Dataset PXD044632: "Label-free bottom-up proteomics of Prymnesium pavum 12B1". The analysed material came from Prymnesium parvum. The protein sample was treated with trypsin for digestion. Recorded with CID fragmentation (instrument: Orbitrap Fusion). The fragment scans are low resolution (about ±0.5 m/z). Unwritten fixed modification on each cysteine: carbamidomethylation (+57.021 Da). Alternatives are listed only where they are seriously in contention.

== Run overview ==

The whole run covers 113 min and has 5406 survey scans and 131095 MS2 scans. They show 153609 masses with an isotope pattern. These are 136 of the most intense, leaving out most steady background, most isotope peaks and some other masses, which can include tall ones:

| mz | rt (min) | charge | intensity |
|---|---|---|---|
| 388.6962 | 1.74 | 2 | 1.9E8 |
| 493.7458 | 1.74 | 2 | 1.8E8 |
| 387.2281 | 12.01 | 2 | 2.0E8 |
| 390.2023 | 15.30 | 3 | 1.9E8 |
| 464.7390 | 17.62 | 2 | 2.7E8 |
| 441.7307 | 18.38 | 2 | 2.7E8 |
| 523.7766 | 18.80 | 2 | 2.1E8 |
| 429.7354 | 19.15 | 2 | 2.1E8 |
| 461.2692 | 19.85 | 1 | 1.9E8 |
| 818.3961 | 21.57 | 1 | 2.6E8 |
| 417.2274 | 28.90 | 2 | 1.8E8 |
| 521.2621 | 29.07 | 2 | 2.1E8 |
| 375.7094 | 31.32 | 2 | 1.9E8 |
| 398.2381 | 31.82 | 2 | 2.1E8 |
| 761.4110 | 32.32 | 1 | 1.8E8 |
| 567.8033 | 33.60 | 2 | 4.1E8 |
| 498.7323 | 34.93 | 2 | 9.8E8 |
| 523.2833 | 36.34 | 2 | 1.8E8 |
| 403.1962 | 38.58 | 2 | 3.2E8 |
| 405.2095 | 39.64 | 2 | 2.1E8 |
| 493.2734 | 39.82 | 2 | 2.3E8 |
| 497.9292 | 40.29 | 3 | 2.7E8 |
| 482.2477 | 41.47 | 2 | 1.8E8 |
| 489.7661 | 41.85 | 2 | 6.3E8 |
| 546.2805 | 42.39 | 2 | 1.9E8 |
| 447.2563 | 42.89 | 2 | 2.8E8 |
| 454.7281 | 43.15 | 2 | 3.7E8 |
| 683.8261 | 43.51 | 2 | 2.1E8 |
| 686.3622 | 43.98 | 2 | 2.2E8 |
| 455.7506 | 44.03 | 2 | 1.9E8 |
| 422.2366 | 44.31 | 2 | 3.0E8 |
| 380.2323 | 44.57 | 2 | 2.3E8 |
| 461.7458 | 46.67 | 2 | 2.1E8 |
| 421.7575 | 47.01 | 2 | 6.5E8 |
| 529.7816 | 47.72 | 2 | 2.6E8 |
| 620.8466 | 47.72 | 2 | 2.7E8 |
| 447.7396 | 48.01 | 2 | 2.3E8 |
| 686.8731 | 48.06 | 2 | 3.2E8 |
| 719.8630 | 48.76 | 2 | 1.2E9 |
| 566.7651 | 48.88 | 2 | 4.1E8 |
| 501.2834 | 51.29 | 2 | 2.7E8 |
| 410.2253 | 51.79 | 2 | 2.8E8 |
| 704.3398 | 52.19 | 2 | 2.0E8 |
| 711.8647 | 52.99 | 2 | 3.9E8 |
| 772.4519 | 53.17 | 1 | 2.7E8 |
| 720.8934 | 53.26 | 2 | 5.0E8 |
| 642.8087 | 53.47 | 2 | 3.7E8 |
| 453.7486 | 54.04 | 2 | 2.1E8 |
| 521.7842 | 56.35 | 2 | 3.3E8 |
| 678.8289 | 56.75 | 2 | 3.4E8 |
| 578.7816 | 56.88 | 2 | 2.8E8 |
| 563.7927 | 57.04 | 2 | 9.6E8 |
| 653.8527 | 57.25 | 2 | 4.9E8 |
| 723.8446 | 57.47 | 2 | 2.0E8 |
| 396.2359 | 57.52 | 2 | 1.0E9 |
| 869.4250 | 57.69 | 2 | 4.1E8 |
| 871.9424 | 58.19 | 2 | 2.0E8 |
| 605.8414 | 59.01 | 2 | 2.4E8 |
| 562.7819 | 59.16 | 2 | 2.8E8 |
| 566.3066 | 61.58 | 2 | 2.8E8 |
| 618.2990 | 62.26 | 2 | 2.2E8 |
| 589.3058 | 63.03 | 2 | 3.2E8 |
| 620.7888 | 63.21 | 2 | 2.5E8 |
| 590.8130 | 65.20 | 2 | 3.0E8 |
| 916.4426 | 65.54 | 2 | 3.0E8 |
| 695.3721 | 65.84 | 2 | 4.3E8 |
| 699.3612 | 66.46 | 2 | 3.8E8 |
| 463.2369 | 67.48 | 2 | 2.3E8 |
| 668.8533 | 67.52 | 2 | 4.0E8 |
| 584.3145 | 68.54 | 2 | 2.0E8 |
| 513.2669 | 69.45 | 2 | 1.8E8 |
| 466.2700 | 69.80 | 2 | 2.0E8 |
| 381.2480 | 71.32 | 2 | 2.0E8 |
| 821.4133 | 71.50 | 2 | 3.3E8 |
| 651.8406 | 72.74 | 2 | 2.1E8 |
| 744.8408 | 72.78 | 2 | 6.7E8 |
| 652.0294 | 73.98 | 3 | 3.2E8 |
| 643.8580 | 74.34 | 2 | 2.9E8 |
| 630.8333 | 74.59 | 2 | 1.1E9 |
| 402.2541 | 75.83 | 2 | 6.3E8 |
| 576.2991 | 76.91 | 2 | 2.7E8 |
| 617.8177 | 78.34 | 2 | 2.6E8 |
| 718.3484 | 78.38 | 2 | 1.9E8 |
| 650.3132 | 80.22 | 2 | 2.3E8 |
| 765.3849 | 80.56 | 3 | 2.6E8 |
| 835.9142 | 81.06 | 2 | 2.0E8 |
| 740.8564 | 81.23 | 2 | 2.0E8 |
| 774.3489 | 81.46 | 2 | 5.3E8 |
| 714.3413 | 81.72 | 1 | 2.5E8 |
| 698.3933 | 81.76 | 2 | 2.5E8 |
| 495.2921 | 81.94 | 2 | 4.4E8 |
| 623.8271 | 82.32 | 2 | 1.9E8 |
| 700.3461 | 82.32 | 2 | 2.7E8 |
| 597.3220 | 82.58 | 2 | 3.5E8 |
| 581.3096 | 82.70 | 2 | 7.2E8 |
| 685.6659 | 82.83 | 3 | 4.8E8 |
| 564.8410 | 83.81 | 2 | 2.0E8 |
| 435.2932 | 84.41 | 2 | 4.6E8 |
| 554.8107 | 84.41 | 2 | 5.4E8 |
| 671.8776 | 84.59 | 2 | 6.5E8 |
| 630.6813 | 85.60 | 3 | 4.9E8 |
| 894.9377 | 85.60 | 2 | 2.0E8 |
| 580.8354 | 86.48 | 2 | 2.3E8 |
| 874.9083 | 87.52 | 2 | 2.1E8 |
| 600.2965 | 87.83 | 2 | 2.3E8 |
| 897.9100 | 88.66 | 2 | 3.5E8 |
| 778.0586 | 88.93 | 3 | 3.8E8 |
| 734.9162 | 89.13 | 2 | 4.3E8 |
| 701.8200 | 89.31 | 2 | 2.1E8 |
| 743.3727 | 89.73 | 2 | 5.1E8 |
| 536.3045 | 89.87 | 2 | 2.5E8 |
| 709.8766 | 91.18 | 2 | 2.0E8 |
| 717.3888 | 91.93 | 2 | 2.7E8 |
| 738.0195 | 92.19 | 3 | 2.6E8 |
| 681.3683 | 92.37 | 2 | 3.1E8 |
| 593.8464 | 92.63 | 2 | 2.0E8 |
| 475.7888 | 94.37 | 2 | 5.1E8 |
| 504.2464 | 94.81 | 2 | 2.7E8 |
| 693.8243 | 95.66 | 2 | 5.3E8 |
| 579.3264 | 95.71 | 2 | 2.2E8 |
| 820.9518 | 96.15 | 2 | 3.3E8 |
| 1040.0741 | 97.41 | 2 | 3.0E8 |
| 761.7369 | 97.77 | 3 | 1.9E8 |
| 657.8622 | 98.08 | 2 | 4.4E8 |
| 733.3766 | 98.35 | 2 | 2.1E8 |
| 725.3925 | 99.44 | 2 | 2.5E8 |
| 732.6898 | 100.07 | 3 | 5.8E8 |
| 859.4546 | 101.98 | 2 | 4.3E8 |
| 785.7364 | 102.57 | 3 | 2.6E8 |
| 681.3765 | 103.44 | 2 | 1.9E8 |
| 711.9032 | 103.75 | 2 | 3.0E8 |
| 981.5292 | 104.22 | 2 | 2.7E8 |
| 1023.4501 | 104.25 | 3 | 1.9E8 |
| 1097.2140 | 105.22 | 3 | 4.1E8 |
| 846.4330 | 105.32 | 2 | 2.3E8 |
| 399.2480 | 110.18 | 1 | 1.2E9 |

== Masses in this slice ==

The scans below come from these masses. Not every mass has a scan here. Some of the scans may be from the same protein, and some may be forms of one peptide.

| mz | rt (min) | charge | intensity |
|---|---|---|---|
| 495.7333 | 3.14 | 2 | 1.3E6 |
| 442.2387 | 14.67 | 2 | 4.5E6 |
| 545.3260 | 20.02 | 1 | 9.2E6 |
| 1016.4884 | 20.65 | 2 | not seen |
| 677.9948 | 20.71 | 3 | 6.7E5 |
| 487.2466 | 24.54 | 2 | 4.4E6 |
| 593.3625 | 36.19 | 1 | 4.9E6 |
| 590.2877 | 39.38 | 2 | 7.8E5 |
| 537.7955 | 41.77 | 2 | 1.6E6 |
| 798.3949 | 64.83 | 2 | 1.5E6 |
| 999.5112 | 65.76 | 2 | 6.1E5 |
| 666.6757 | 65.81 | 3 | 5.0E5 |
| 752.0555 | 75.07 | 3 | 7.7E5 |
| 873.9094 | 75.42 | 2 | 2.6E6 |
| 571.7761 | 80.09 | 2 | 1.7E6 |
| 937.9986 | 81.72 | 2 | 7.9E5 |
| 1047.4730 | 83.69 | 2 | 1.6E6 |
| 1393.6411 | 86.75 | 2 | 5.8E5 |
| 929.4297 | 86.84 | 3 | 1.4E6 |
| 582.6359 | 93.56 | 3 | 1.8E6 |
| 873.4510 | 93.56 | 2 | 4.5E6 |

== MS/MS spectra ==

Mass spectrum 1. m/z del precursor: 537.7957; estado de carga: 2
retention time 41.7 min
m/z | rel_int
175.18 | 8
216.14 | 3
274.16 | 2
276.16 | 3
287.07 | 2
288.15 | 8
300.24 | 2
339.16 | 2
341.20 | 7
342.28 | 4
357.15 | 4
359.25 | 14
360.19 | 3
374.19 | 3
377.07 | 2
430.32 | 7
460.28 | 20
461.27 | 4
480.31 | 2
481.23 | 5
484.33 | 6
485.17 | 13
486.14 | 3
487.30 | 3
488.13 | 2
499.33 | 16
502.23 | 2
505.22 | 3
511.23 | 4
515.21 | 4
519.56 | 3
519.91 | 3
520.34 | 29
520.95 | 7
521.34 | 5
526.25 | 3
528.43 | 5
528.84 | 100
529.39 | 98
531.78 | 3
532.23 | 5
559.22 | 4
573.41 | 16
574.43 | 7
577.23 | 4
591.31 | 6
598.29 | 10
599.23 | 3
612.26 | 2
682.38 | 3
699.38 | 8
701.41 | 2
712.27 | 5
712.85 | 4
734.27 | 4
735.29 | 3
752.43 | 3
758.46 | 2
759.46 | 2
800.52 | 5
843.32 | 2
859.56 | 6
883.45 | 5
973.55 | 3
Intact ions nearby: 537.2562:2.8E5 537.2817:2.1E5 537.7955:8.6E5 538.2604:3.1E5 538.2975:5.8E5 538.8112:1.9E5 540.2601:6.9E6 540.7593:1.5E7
Labelled peaks: 175.18 y_1 +R | 288.15 y_2 +L | 359.25 y_3 +A | 460.28 y_4 +T | 573.41 y_5 +L | 701.41 y_6 +Q | 758.46 y_7 +G | 859.56 y_8 +T | 216.14 b_2 +QS | 374.19 b_4 +TG | 502.23 b_5 +Q | 300.24 b_3-NH3 | 357.15 b_4-NH3 | 484.33 b_5-H2O | 485.17 b_5-NH3 | 598.29 b_6-NH3 | 699.38 b_7-NH3 | 883.45 b_9-NH3 | 528.84 parent-H2O++ | 360.19 y_3 isotope | 461.27 y_4 isotope | 486.14 b_5-NH3 isotope | 574.43 y_5 isotope | 599.23 b_6-NH3 isotope
Peptide matches:
- QSTGQLTALR (0.99)
Source protein: Fungal lipase-type domain-containing protein (AB1Y20_013942, A0AB34IGX3)

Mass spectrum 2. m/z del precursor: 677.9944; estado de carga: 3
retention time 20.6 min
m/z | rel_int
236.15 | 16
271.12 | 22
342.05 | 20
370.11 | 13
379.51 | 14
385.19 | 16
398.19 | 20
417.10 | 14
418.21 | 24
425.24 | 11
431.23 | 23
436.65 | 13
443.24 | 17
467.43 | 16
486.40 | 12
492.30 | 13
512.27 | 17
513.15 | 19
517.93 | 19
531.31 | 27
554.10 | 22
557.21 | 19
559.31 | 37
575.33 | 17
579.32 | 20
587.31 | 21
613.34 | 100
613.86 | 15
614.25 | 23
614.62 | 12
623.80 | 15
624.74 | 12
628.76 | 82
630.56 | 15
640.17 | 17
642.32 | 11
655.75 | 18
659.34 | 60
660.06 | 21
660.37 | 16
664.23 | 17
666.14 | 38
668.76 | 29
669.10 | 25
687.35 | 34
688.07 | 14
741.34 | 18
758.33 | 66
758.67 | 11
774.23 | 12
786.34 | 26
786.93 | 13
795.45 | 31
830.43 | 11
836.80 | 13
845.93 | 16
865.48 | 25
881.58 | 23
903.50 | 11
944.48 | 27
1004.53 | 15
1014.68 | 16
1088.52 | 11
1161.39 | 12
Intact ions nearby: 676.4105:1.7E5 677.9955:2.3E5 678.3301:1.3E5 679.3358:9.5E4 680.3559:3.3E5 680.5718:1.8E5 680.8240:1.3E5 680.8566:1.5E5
Labelled peaks: 431.23 y_3 +QQR | 559.31 y_4 +Q | 687.35 y_5 +Q | 758.33 y_6 +A | 944.48 y_8 +SV | 795.45 y_15++ | 845.93 y_16++ +T | 881.58 y_17++ +A | 271.12 b_3 +AAQ | 443.24 b_5 +AT | 587.31 b_7 +GS | 1088.52 b_12 | 865.48 b_18++ | 741.34 y_6-NH3 | 425.24 b_5-H2O | 579.32 b_13-H2O++ | 628.76 b_14-H2O++
Peptide matches:
- AAQATGSGQTSQSVAQQQQR (0.99)
Source protein: Formin-like protein (AB1Y20_001360, A0AB34KBH9)

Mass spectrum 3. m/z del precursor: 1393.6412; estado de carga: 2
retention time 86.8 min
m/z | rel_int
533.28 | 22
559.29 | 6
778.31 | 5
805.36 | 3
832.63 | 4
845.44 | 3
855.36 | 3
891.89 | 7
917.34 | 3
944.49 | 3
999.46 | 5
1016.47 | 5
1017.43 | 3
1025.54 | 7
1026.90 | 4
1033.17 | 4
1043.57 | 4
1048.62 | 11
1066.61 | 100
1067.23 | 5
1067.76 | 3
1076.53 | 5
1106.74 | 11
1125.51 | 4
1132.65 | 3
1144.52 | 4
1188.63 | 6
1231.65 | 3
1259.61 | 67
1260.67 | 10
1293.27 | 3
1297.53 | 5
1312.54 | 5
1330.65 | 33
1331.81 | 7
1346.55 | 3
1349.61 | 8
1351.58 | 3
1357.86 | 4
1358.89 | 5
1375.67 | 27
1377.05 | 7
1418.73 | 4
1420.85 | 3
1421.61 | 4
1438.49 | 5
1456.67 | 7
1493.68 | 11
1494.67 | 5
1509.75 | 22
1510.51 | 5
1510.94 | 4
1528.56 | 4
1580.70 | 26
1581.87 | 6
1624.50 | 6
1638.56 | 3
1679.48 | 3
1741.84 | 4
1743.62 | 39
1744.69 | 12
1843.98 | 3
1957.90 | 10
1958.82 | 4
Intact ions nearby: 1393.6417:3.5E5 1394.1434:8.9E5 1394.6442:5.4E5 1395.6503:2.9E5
Labelled peaks: 559.29 y_5 | 1259.61 y_11 | 1330.65 y_12 +A | 1493.68 y_13 +Y | 1580.70 y_14 +S | 1743.62 y_15 +Y | 1957.90 y_17 +DV | 944.49 b_10 | 1043.57 b_11 +V | 1456.67 b_14 +YSY | 1016.47 y_9-NH3 | 1144.52 y_10-H2O | 1312.54 y_12-H2O | 1025.54 b_11-H2O | 1188.63 b_12-H2O | 1509.75 b_15-H2O | 1017.43 y_9-NH3 isotope | 1260.67 y_11 isotope | 1331.81 y_12 isotope | 1494.67 y_13 isotope | 1581.87 y_14 isotope | 1744.69 y_15 isotope | 1958.82 y_17 isotope
Peptide matches:
- LGTITSQGADVYSYAPEEDTEVTDPK (0.90)
Source protein: Ubiquitin carboxyl-terminal hydrolase (AB1Y20_001974, A0AB34J9S7)

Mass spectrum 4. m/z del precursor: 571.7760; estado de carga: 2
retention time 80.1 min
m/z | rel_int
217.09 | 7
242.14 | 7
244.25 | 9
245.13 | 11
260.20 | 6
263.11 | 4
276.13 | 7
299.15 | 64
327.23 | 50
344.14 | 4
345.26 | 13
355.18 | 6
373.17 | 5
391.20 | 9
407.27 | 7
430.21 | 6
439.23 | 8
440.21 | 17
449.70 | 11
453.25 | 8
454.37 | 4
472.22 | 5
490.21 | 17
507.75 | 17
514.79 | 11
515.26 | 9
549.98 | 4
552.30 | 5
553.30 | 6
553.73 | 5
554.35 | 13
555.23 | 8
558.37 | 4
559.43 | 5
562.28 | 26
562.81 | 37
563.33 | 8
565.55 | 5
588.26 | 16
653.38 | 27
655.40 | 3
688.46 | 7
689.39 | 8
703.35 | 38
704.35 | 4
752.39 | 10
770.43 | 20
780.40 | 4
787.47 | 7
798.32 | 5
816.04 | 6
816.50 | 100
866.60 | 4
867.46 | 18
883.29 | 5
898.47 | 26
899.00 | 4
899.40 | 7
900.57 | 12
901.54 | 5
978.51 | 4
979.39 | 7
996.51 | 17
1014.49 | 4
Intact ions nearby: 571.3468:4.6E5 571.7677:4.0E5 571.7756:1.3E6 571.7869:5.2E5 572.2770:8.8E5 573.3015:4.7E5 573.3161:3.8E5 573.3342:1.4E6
Labelled peaks: 244.25 y_2 +PK | 345.26 y_3 +T | 588.26 y_5 +GW | 703.35 y_6 +D | 816.50 y_7 +I | 490.21 y_8++ +Y | 327.23 b_2 +YY | 440.21 b_3 +I | 798.32 b_6 +DGW | 899.40 b_7 +T | 996.51 b_8 +P | 780.40 b_6-H2O | 978.51 b_8-H2O | 299.15 a_2 | 770.43 a_6 | 562.81 parent-H2O++ | 704.35 y_6 isotope
Peptide matches:
- YYIDGWTPK (0.99)
Source protein: Ubiquitin carboxyl-terminal hydrolase (AB1Y20_001974, A0AB34J9S7)

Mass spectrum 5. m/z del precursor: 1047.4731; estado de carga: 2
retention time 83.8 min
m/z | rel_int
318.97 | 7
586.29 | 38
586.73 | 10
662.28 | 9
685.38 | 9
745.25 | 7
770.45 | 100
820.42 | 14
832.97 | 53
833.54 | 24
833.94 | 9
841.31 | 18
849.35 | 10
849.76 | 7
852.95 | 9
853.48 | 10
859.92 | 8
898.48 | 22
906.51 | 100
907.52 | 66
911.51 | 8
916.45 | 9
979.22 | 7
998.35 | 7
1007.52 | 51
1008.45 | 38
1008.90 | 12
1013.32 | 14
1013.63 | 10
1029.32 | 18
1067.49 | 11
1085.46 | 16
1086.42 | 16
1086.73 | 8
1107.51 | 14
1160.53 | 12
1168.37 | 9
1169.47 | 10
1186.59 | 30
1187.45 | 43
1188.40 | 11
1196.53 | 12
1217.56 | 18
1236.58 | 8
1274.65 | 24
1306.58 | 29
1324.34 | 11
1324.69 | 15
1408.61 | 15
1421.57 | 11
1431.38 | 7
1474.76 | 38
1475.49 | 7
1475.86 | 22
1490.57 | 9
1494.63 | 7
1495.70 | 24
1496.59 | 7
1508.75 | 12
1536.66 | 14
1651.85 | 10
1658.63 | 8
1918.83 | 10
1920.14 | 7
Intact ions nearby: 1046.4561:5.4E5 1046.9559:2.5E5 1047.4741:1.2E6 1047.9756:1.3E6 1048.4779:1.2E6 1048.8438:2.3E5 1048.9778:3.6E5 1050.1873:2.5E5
Labelled peaks: no ion series assigned
Peptide matches: unidentified

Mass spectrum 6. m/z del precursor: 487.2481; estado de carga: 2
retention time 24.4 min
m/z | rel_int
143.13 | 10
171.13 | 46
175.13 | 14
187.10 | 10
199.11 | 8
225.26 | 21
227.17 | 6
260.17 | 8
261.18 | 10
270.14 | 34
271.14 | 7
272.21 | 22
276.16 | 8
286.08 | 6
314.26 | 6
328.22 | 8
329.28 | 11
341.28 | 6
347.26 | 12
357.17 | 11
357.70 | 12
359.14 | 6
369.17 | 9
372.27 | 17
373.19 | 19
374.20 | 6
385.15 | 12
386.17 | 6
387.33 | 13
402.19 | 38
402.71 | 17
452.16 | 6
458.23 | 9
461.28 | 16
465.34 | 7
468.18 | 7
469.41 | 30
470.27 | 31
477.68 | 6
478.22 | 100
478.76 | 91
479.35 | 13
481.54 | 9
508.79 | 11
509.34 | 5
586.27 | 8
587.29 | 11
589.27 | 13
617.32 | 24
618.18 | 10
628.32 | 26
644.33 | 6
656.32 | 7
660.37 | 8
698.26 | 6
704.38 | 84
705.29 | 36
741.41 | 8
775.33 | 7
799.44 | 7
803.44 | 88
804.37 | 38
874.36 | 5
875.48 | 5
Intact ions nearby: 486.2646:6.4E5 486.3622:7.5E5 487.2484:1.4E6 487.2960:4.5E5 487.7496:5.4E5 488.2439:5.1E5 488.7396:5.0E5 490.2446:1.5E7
Labelled peaks: 175.13 y_1 +R | 272.21 y_2 +P | 373.19 y_3 +T | 617.32 y_5 +ED | 704.38 y_6 +S | 803.44 y_7 +V | 402.19 y_7++ | 874.36 y_8 +A | 171.13 b_2 +VA | 270.14 b_3 +V | 357.17 b_4 +S | 799.44 b_8 | 468.18 b_5-H2O | 143.13 a_2 | 329.28 a_4 | 478.22 parent-H2O++ | 374.20 y_3 isotope | 618.18 y_5 isotope | 705.29 y_6 isotope | 804.37 y_7 isotope
Peptide matches:
- VAVSEDTPR (0.99)
Source protein: Ubiquitin carboxyl-terminal hydrolase (AB1Y20_001974, A0AB34J9S7)

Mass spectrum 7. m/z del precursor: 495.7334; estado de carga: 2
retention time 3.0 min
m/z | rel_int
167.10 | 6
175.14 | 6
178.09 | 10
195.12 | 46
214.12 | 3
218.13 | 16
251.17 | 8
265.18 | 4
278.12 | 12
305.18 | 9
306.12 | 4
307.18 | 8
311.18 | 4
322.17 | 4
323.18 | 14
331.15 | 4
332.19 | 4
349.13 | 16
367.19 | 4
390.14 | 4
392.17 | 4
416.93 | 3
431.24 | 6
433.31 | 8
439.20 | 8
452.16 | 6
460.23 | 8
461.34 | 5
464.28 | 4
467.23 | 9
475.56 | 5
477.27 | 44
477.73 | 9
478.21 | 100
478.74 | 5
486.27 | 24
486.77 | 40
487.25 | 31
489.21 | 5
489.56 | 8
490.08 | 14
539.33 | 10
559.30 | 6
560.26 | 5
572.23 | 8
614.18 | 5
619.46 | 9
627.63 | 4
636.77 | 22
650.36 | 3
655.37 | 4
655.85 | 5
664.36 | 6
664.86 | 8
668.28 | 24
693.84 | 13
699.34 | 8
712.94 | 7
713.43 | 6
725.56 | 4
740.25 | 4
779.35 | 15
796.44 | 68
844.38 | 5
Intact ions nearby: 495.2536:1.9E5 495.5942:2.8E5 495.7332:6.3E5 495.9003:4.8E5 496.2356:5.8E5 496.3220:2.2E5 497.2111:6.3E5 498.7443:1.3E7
Labelled peaks: 218.13 y_2 +AK | 392.17 y_4 +SS | 539.33 y_5 +F | 796.44 y_7 +QE | 467.23 y_8++ +H | 195.12 b_2 +GH | 323.18 b_3 +Q | 452.16 b_4 +E | 844.38 b_8 | 650.36 y_6-H2O | 779.35 y_7-NH3 | 178.09 b_2-NH3 | 167.10 a_2 | 305.18 y_3 or b_3-H2O | 668.28 y_6 or b_6-H2O | 486.77 parent-H2O++
Peptide matches:
- GHQEFSSAK (0.99)
Source protein: Ubiquitin carboxyl-terminal hydrolase (AB1Y20_001974, A0AB34J9S7)

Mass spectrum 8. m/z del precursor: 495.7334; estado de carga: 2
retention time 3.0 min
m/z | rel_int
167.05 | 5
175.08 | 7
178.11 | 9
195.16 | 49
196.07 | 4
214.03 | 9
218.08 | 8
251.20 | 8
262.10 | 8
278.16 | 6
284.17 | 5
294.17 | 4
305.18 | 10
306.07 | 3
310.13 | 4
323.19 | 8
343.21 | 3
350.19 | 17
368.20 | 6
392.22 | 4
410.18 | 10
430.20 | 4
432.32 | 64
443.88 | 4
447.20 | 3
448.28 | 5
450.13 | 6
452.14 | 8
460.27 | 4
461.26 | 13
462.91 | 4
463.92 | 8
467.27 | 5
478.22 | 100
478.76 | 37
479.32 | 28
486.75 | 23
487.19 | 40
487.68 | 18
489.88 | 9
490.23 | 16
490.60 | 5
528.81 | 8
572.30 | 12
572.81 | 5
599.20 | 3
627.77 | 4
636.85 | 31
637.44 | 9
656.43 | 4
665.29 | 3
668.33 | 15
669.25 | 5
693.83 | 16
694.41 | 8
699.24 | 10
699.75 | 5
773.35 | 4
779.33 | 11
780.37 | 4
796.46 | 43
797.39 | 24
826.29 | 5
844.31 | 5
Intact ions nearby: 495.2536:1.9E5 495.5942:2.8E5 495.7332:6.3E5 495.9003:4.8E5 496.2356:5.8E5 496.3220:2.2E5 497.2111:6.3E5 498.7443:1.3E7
Same precursor as scan 7 and at about the same time. Shared peaks include that scan's b_2, b_3, b_4, b_8, y_2, y_4 and y_7.
Labelled peaks: 218.08 y_2 +AK | 392.22 y_4 +SS | 796.46 y_7 +QEF | 195.16 b_2 +GH | 323.19 b_3 +Q | 452.14 b_4 +E | 599.20 b_5 +F | 773.35 b_7 +SS | 844.31 b_8 +A | 779.33 y_7-NH3 | 826.29 b_8-H2O | 167.05 a_2 | 305.18 y_3 or b_3-H2O | 668.33 y_6 or b_6-H2O | 487.19 parent-H2O++ | 780.37 y_7-NH3 isotope | 797.39 y_7 isotope
Peptide matches:
- GHQEFSSAK (0.99)
Source protein: Ubiquitin carboxyl-terminal hydrolase (AB1Y20_001974, A0AB34J9S7)

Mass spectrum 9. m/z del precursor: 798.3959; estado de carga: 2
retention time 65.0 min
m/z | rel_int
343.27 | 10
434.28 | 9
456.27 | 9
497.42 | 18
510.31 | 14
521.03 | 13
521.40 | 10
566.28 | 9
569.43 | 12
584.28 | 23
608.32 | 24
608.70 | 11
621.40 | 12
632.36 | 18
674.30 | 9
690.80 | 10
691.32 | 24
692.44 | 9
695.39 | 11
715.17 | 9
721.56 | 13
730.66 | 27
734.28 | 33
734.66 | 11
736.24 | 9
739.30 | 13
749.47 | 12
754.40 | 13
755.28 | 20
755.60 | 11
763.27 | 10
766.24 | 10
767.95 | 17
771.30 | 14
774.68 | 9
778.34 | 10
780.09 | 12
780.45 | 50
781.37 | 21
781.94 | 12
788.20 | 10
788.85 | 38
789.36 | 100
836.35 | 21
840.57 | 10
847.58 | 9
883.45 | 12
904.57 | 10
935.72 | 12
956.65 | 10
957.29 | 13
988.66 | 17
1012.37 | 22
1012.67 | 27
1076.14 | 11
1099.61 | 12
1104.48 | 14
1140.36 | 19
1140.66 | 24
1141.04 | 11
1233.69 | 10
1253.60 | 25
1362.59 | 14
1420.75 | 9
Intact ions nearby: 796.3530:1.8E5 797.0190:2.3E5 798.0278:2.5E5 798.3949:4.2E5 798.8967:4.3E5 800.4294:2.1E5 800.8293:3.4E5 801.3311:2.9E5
Labelled peaks: 434.28 y_4 | 521.03 y_5 +S | 608.32 y_6 +S | 755.28 y_7 +F | 883.45 y_8 +Q | 1012.37 y_9 +E | 1140.66 y_10 +Q | 1253.60 y_11 +L | 691.32 y_12++ +Q | 343.27 b_3 +LTQ | 456.27 b_4 +L | 584.28 b_5 +Q | 988.66 b_8 +EQF | 1233.69 b_11 +SSA | 1362.59 b_12 +E | 566.28 b_5-H2O | 695.39 b_6-H2O | 789.36 parent-H2O++
Peptide matches:
- LTQLQEQFSSAESK (0.99)
Source protein: Formin-like protein (AB1Y20_001360, A0AB34KBH9)

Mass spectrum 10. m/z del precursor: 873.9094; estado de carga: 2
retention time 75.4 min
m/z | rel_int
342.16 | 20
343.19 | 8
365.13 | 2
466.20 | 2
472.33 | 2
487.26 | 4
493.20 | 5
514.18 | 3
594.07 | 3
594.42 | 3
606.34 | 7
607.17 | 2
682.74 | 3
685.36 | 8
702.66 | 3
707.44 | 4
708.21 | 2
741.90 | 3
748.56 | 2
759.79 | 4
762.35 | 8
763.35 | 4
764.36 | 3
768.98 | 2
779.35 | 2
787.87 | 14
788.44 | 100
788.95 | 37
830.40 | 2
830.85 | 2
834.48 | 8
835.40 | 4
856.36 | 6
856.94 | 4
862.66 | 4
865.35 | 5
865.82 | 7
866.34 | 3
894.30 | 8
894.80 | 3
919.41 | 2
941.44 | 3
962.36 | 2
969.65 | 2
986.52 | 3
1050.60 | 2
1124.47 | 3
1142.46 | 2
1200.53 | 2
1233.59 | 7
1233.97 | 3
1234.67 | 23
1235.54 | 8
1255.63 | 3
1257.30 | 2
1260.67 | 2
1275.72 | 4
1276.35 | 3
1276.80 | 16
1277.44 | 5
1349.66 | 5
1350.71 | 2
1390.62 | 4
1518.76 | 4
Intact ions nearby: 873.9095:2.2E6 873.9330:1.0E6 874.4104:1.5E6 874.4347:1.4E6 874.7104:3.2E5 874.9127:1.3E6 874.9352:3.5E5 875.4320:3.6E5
Labelled peaks: 365.13 y_3 +MSK | 493.20 y_4 +Q | 594.42 y_5 +T | 707.44 y_6 +L | 1233.59 y_11 | 787.87 y_14++ +PED | 514.18 b_5 | 941.44 b_9
Peptide matches:
- TAPEDPSQDVLTQMSK (0.90)
Source protein: Ubiquitin carboxyl-terminal hydrolase (AB1Y20_001974, A0AB34J9S7)

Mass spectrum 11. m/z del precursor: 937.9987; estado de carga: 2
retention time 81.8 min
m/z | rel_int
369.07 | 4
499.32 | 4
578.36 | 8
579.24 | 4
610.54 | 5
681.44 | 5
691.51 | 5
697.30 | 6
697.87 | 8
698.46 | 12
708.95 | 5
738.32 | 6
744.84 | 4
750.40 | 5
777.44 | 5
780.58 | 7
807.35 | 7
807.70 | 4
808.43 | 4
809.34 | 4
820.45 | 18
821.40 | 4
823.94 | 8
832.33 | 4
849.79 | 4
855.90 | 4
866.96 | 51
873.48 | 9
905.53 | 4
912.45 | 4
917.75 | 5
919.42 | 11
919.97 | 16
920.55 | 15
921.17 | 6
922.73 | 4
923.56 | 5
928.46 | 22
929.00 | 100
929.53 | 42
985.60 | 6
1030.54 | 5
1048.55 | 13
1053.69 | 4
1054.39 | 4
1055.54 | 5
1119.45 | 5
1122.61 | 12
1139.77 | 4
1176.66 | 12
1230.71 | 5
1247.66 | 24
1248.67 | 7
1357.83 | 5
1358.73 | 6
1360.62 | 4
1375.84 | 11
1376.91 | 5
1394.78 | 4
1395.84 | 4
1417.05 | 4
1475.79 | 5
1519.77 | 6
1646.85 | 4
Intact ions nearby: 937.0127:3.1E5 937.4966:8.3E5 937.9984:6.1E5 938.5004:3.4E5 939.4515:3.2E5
Labelled peaks: 578.36 y_5 | 691.51 y_6 +L | 820.45 y_7 +E | 1048.55 y_9 +ID | 1176.66 y_10 +Q | 1247.66 y_11 +A | 1375.84 y_12 +Q | 780.58 y_14++ +AL | 1646.85 y_15 +S | 823.94 y_15++ | 873.48 y_16++ +V | 499.32 b_5 | 698.46 b_7 +QA | 1030.54 y_9-H2O | 1230.71 y_11-NH3 | 1357.83 y_12-H2O | 1358.73 y_12-NH3 | 681.44 b_7-NH3 | 929.00 parent-H2O++ | 579.24 y_5 isotope | 821.40 y_7 isotope | 1248.67 y_11 isotope | 1376.91 y_12 isotope
Peptide matches:
- QVSALQAQIDELSSTRK with an M+1 precursor (0.99)
Source protein: Uncharacterized protein (AB1Y20_006109, A0AB34J475)

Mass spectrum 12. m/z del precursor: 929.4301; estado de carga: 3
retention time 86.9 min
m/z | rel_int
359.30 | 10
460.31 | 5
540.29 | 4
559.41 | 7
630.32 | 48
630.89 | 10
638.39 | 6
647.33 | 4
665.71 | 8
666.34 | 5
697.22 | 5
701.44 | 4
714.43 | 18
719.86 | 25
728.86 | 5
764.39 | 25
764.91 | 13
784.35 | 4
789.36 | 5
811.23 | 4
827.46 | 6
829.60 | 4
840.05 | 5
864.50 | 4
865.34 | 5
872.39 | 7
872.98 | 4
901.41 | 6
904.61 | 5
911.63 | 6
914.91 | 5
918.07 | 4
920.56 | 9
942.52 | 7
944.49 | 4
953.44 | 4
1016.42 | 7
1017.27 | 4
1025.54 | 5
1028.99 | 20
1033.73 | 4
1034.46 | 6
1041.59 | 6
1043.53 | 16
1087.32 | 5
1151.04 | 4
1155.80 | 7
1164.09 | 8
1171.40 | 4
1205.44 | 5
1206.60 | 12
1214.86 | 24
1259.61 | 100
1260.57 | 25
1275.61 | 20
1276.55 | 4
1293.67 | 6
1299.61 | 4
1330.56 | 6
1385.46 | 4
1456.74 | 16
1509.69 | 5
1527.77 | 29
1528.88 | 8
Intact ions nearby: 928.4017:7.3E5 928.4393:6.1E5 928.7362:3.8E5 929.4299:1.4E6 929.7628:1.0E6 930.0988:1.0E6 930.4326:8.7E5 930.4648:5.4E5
The same neutral mass as scan 3, at another charge and at about the same time. Recurring here: scan 3's b_10, b_14, y_5, y_11 and y_12.
Labelled peaks: 359.30 y_3 +DPK | 460.31 y_4 +T | 559.41 y_5 +V | 789.36 y_7 +TE | 904.61 y_8 +D | 1259.61 y_11 +PEE | 630.32 y_11++ | 1330.56 y_12 +A | 665.71 y_12++ | 872.39 y_15++ +YSY | 1151.04 y_21++ | 701.44 b_7 | 829.60 b_9 +GA | 944.49 b_10 +D | 1206.60 b_12 +VY | 1293.67 b_13 +S | 647.33 b_13++ | 1456.74 b_14 +Y | 728.86 b_14++ | 1527.77 b_15 +A | 764.39 b_15++ | 1164.09 b_22++ | 1214.86 b_23++ +T | 1025.54 b_11-H2O | 1275.61 b_13-H2O | 638.39 b_13-H2O++ | 719.86 b_14-H2O++ | 1043.53 b_11 or y_19++ | 1260.57 y_11 isotope | 1276.55 b_13-H2O isotope | 1528.88 b_15 isotope
Peptide matches:
- LGTITSQGADVYSYAPEEDTEVTDPK (0.99)
Source protein: Ubiquitin carboxyl-terminal hydrolase (AB1Y20_001974, A0AB34J9S7)

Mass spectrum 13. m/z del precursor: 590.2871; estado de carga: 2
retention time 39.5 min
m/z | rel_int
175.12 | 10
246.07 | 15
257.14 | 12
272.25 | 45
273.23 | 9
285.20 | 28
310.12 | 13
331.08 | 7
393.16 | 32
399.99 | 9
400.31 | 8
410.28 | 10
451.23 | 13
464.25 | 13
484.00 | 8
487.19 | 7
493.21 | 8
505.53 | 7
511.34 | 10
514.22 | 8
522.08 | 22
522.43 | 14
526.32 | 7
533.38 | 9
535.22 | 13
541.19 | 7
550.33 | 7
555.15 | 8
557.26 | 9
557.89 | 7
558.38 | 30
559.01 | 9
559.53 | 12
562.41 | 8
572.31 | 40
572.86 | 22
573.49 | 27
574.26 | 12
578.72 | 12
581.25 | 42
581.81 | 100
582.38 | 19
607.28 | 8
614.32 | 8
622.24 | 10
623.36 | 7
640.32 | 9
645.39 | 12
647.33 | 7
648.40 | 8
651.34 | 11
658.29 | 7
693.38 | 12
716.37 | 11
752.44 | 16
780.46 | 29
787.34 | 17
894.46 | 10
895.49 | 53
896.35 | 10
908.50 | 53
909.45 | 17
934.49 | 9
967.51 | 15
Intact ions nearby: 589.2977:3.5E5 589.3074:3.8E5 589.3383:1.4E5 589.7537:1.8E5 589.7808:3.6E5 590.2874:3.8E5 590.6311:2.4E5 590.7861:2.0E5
Labelled peaks: 175.12 y_1 +R | 246.07 y_2 +A | 393.16 y_3 +F | 464.25 y_4 +A | 535.22 y_5 +A | 693.38 y_7 +SA | 780.46 y_8 +S | 895.49 y_9 +D | 484.00 y_10++ +A | 285.20 b_4 | 399.99 b_5 +D | 487.19 b_6 +S | 645.39 b_8 +SA | 716.37 b_9 +A | 787.34 b_10 +A | 934.49 b_11 +F | 257.14 a_4 | 581.25 parent-H2O++ | 896.35 y_9 isotope
Peptide matches:
- AAAADSSAAAFAR (0.99)
Source protein: C-type lectin domain-containing protein (AB1Y20_015850, A0AB34K274)

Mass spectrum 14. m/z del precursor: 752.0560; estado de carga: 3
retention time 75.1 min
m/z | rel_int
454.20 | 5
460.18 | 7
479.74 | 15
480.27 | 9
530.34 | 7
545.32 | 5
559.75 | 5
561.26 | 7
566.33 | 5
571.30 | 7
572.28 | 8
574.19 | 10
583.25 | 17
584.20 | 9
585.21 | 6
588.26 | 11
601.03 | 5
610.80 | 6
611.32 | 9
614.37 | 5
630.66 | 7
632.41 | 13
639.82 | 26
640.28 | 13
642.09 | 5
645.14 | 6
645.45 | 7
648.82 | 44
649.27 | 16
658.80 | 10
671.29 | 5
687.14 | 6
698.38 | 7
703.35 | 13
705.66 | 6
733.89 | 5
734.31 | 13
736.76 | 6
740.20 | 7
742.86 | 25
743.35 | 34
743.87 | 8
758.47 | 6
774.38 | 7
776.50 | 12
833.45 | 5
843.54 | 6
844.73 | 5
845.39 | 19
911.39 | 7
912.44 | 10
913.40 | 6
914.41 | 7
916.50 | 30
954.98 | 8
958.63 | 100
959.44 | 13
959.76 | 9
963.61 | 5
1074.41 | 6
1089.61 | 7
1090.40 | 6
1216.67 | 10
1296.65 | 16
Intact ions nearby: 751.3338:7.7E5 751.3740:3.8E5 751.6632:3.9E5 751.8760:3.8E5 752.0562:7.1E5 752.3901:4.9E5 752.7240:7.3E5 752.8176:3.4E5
Labelled peaks: 561.26 y_5 | 632.41 y_6 +A | 703.35 y_7 +A | 774.38 y_8 +A | 958.63 y_10 +PS | 479.74 y_10++ | 1089.61 y_11 +M | 545.32 y_11++ | 963.61 b_9 | 583.25 b_11++ +TT | 1296.65 b_12 +M | 648.82 b_12++ | 776.50 b_15++ +PSA | 614.37 y_6-H2O | 843.54 y_9-H2O | 639.82 b_12-H2O++ | 959.44 y_10 isotope
Peptide matches:
- FSRPPPPPSTTMPSAAATALTR (0.90)
Source protein: Fungal lipase-type domain-containing protein (AB1Y20_013942, A0AB34IGX3)

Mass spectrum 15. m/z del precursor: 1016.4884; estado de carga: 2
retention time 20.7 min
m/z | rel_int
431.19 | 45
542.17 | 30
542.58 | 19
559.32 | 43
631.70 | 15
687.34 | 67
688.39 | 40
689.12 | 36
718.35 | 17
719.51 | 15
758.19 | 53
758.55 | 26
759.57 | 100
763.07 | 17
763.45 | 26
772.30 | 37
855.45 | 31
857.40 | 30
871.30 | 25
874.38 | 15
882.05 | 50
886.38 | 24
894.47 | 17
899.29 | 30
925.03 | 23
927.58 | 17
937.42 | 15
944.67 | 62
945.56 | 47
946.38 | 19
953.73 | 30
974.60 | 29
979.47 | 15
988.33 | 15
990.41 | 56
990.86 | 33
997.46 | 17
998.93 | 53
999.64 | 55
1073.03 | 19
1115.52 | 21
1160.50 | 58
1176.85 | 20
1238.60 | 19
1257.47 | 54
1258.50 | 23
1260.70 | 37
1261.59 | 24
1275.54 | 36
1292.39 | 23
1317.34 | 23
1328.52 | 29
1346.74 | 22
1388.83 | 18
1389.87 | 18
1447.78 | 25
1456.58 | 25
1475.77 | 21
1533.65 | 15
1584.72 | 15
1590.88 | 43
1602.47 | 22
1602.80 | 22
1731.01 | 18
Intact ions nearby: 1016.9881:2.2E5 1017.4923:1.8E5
Same neutral mass as scan 2, in a different charge state and at about the same time. The peaks in common include scan 2's y_3, y_4 and y_5.
Labelled peaks: 431.19 y_3 +QQR | 559.32 y_4 +Q | 687.34 y_5 +Q | 857.40 y_7 +VA | 1260.70 y_11 | 772.30 b_9 | 542.17 y_4-NH3 | 1328.52 b_15-NH3 | 1456.58 b_16-NH3 | 1584.72 b_17-NH3 | 1261.59 y_11 isotope
Peptide matches:
- AAQATGSGQTSQSVAQQQQR (0.99)
Source protein: Formin-like protein (AB1Y20_001360, A0AB34KBH9)

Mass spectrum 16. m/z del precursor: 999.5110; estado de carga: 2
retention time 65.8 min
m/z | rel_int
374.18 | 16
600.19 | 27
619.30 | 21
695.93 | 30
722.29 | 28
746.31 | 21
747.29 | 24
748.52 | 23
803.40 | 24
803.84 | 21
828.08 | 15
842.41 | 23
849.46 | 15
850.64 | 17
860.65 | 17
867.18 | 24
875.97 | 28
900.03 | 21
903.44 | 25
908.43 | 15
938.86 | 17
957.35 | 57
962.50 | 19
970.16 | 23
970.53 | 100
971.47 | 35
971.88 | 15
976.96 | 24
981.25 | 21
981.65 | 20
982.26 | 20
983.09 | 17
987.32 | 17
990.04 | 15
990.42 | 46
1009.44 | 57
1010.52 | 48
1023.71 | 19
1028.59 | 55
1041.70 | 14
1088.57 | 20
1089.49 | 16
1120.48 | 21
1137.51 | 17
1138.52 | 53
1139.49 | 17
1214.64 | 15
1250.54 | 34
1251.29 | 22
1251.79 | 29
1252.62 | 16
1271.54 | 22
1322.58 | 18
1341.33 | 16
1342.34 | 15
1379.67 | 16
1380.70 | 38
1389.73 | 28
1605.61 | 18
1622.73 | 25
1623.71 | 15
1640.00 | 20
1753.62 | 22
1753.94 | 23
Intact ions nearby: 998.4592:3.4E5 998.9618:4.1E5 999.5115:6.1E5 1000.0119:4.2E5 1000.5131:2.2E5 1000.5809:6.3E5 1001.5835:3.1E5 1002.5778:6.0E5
Labelled peaks: 374.18 y_3 +AQR | 860.65 y_8 | 957.35 y_9 +P | 1028.59 y_10 +A | 1214.64 y_12 +GE | 1271.54 y_13 +G | 850.64 y_17++ | 900.03 y_18++ +V | 970.53 b_10 | 1138.52 b_12 +AP | 842.41 y_8-H2O | 1120.48 b_12-H2O | 990.42 parent-H2O++ | 971.47 b_10 isotope | 1139.49 b_12 isotope
Peptide matches:
- QAVSVIEGGEAPSSQAIAQR (0.90)
Source protein: Formin-like protein (AB1Y20_001360, A0AB34KBH9)

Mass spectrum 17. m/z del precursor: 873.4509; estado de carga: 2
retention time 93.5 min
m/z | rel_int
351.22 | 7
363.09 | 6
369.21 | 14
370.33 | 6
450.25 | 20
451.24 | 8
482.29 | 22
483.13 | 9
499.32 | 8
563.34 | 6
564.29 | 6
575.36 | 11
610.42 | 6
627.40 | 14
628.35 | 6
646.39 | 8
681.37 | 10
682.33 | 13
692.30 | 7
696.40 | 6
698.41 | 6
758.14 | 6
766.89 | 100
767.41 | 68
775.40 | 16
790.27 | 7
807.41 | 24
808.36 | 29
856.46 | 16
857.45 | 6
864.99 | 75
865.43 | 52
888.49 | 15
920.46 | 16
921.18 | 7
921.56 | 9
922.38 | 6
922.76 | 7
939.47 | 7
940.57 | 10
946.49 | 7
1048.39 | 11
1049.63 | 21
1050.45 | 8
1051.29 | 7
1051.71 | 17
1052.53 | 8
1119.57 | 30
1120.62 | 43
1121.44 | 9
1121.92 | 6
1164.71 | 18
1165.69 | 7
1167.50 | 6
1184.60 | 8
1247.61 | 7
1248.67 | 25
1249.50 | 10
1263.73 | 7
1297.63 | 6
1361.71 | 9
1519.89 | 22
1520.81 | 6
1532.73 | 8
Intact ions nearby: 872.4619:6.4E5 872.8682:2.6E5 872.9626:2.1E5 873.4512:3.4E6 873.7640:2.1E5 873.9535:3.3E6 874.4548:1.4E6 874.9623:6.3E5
Labelled peaks: 363.09 y_3 +STR | 450.25 y_4 +S | 563.34 y_5 +L | 692.30 y_6 +E | 807.41 y_7 +D | 920.46 y_8 +I | 1048.39 y_9 +Q | 1119.57 y_10 +A | 1247.61 y_11 +Q | 499.32 b_5 | 627.40 b_6 +Q | 698.41 b_7 +A | 939.47 b_9 +QI | 369.21 b_4-NH3 | 482.29 b_5-NH3 | 610.42 b_6-NH3 | 681.37 b_7-NH3 | 808.36 b_8-H2O | 865.43 parent-NH3++ | 451.24 y_4 isotope | 483.13 b_5-NH3 isotope | 628.35 b_6 isotope
Peptide matches:
- QVSALQAQIDELSSTR (0.99)
Source protein: Uncharacterized protein (AB1Y20_006109, A0AB34J475)

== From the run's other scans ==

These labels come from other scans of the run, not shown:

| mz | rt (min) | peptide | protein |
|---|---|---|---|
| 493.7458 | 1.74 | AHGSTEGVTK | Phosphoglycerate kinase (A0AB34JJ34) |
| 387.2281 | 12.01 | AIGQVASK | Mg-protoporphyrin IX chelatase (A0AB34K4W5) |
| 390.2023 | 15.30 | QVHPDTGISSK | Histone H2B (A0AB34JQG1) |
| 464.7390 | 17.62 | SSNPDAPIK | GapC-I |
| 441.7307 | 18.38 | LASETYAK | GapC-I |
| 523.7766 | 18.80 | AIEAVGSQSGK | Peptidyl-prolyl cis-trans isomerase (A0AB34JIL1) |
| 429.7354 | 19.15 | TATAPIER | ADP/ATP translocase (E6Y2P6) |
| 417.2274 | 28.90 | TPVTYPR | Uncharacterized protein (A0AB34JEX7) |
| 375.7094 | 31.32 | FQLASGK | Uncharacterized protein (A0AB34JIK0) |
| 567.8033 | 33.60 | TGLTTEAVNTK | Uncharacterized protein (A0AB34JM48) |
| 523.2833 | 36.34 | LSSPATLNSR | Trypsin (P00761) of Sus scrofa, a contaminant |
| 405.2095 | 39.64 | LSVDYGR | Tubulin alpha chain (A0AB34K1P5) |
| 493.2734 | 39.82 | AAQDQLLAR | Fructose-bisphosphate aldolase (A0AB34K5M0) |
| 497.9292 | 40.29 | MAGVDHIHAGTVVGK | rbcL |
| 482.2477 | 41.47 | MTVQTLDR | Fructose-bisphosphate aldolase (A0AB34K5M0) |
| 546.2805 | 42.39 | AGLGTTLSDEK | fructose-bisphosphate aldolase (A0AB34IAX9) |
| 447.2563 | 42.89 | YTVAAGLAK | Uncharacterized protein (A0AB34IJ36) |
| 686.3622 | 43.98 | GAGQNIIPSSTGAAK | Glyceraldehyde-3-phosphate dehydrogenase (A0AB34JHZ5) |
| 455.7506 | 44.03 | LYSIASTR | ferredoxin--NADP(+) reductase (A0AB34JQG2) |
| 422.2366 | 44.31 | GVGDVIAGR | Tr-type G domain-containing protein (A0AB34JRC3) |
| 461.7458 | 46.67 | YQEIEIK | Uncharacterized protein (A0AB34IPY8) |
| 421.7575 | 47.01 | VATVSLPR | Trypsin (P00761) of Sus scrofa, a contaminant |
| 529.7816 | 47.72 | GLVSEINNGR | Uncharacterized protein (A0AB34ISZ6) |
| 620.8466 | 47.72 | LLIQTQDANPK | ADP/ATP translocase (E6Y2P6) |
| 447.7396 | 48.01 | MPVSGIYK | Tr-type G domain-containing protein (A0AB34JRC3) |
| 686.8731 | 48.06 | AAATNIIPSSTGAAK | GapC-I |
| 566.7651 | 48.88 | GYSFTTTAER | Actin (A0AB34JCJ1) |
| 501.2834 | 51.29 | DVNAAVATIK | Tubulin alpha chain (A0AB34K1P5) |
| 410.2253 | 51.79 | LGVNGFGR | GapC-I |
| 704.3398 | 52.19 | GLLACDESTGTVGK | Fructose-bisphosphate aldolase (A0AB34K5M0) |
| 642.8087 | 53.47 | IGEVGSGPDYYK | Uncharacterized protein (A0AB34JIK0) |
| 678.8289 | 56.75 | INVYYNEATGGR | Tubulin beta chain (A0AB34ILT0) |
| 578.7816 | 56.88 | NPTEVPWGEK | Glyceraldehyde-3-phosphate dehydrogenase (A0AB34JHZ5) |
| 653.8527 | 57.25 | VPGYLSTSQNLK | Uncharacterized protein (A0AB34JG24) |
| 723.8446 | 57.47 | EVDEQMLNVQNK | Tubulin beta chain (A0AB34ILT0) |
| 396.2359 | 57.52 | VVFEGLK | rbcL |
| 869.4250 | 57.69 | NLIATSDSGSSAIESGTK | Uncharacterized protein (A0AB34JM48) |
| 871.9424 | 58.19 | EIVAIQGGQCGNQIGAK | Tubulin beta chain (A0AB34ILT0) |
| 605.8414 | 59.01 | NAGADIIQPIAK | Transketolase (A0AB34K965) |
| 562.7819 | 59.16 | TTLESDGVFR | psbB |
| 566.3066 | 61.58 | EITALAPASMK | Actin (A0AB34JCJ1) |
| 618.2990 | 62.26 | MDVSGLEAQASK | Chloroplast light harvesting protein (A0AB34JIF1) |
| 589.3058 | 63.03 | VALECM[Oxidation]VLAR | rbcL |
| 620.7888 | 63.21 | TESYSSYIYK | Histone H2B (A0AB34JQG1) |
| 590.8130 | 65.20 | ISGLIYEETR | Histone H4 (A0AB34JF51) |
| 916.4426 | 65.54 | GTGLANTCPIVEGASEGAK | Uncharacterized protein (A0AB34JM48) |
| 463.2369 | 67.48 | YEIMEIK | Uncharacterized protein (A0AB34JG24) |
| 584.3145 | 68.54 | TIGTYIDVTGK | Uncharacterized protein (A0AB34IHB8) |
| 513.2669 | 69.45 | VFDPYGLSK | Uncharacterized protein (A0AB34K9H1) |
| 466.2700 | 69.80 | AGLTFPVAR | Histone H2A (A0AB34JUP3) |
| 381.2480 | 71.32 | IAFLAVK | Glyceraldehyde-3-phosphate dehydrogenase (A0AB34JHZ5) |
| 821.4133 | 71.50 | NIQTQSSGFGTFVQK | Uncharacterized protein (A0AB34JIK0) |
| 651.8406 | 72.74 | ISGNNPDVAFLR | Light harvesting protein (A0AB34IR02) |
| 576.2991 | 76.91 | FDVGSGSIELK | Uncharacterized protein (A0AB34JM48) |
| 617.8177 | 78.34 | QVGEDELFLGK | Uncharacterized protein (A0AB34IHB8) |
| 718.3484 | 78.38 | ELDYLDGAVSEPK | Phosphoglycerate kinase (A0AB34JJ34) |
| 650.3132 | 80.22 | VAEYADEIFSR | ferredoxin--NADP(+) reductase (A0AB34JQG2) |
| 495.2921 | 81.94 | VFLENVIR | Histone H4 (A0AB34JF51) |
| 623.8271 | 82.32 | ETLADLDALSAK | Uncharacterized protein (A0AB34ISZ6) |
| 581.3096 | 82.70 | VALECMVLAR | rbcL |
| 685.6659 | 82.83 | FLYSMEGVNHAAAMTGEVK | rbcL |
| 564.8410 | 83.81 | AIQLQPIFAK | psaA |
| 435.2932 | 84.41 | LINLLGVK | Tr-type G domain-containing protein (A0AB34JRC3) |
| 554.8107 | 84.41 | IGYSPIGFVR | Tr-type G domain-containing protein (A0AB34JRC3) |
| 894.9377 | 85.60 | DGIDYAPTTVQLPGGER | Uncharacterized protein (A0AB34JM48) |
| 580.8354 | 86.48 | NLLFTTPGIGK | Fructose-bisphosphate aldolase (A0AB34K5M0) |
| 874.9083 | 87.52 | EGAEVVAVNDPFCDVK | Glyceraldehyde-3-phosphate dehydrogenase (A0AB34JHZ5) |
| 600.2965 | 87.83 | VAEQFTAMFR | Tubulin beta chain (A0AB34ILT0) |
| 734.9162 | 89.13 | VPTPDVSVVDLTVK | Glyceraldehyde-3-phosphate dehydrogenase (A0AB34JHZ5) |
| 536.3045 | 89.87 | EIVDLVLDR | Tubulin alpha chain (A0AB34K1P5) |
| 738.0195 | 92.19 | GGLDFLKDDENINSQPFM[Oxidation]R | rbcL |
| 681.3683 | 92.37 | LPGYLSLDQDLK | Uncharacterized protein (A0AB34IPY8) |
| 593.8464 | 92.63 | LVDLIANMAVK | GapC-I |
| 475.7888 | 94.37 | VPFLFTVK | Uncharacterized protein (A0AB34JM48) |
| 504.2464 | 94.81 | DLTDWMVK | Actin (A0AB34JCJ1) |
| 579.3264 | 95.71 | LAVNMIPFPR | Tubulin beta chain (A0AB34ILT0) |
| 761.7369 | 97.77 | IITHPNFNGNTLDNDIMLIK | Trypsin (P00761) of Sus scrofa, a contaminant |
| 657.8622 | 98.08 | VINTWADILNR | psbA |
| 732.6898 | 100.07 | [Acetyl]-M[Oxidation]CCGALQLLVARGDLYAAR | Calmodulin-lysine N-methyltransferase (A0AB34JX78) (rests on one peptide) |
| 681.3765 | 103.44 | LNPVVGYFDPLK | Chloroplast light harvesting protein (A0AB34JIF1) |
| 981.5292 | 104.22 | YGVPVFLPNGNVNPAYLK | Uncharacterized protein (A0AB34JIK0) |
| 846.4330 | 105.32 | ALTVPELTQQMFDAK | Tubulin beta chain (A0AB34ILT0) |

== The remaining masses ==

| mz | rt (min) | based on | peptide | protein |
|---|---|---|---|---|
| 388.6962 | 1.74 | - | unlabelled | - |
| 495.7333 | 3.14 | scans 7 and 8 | GHQEFSSAK | Ubiquitin carboxyl-terminal hydrolase (A0AB34J9S7) |
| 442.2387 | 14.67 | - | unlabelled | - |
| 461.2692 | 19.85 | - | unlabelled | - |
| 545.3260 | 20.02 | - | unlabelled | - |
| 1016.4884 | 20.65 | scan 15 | AAQATGSGQTSQSVAQQQQR | Formin-like protein (A0AB34KBH9) |
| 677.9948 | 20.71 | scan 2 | AAQATGSGQTSQSVAQQQQR | Formin-like protein (A0AB34KBH9) |
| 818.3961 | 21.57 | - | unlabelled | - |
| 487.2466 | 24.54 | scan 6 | VAVSEDTPR | Ubiquitin carboxyl-terminal hydrolase (A0AB34J9S7) |
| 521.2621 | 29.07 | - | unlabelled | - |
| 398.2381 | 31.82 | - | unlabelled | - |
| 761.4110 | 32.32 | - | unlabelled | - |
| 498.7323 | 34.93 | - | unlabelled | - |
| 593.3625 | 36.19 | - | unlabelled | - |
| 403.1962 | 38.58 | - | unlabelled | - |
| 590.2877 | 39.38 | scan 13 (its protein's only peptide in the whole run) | AAAADSSAAAFAR | C-type lectin domain-containing protein (A0AB34K274) (rests on one peptide) |
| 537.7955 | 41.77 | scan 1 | QSTGQLTALR | Fungal lipase-type domain-containing protein (A0AB34IGX3) |
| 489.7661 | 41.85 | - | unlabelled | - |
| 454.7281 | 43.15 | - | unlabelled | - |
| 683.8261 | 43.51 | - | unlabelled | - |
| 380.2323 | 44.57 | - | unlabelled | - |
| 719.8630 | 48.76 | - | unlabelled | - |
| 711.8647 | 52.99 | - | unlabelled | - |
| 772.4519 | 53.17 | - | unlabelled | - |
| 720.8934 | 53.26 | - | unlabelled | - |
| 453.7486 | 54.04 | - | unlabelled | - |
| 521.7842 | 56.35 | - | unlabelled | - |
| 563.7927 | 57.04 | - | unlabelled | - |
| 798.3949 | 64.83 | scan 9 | LTQLQEQFSSAESK | Formin-like protein (A0AB34KBH9) |
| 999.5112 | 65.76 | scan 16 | QAVSVIEGGEAPSSQAIAQR | Formin-like protein (A0AB34KBH9) |
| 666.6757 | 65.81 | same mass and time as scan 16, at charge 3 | QAVSVIEGGEAPSSQAIAQR | Formin-like protein (A0AB34KBH9) |
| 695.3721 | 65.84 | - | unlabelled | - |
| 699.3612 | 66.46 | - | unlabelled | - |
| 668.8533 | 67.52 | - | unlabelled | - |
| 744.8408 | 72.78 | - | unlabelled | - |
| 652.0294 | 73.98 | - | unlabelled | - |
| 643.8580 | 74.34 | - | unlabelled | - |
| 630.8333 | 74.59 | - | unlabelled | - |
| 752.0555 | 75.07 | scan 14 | FSRPPPPPSTTMPSAAATALTR | Fungal lipase-type domain-containing protein (A0AB34IGX3) |
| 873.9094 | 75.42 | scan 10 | TAPEDPSQDVLTQMSK | Ubiquitin carboxyl-terminal hydrolase (A0AB34J9S7) |
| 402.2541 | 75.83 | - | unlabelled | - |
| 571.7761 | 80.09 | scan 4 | YYIDGWTPK | Ubiquitin carboxyl-terminal hydrolase (A0AB34J9S7) |
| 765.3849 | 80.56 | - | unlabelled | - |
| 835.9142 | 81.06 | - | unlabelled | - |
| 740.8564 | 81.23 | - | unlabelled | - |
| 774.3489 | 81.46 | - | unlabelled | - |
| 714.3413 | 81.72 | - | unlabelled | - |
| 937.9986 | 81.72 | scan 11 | QVSALQAQIDELSSTRK with an M+1 precursor | Uncharacterized protein (A0AB34J475) |
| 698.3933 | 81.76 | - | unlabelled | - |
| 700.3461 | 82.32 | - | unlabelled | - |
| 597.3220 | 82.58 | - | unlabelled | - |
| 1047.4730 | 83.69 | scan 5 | unlabelled | - |
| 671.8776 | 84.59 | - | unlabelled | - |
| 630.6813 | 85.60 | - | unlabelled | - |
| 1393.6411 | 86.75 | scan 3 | LGTITSQGADVYSYAPEEDTEVTDPK | Ubiquitin carboxyl-terminal hydrolase (A0AB34J9S7) |
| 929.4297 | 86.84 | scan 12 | LGTITSQGADVYSYAPEEDTEVTDPK | Ubiquitin carboxyl-terminal hydrolase (A0AB34J9S7) |
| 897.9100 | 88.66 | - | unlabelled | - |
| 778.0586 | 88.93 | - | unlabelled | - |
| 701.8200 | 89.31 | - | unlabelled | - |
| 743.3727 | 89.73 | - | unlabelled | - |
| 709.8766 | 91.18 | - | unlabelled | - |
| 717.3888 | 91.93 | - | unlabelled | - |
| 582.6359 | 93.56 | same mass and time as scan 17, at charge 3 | QVSALQAQIDELSSTR | Uncharacterized protein (A0AB34J475) |
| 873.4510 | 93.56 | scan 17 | QVSALQAQIDELSSTR | Uncharacterized protein (A0AB34J475) |
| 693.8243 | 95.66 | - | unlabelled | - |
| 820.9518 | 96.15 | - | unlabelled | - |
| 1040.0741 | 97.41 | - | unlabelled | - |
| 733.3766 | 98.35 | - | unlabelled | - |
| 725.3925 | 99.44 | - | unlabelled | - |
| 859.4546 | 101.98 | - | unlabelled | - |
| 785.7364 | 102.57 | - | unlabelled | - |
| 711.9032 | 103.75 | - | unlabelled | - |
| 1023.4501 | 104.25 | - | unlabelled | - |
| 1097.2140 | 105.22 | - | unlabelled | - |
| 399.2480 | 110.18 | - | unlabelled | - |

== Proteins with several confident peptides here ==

- Scans 1 and 14: 2 peptides of Fungal lipase-type domain-containing protein (AB1Y20_013942, A0AB34IGX3). These scans cover residues 49-70 and 336-345 of its 434 residues.
- Scans 2, 9, 15 and 16: 3 peptides of Formin-like protein (AB1Y20_001360, A0AB34KBH9). These scans cover residues 575-594, 1153-1166 and 1256-1275 of its 1326 residues.
- Scans 3, 4, 6, 7, 8, 10 and 12: 5 peptides of Ubiquitin carboxyl-terminal hydrolase (AB1Y20_001974, A0AB34J9S7). These scans cover residues 253-278, 370-385, 420-428, 578-586 and 818-826 of its 838 residues.
- Scans 11 and 17: 2 peptides of Uncharacterized protein (AB1Y20_006109, A0AB34J475). These scans cover residues 174-190 of its 299 residues.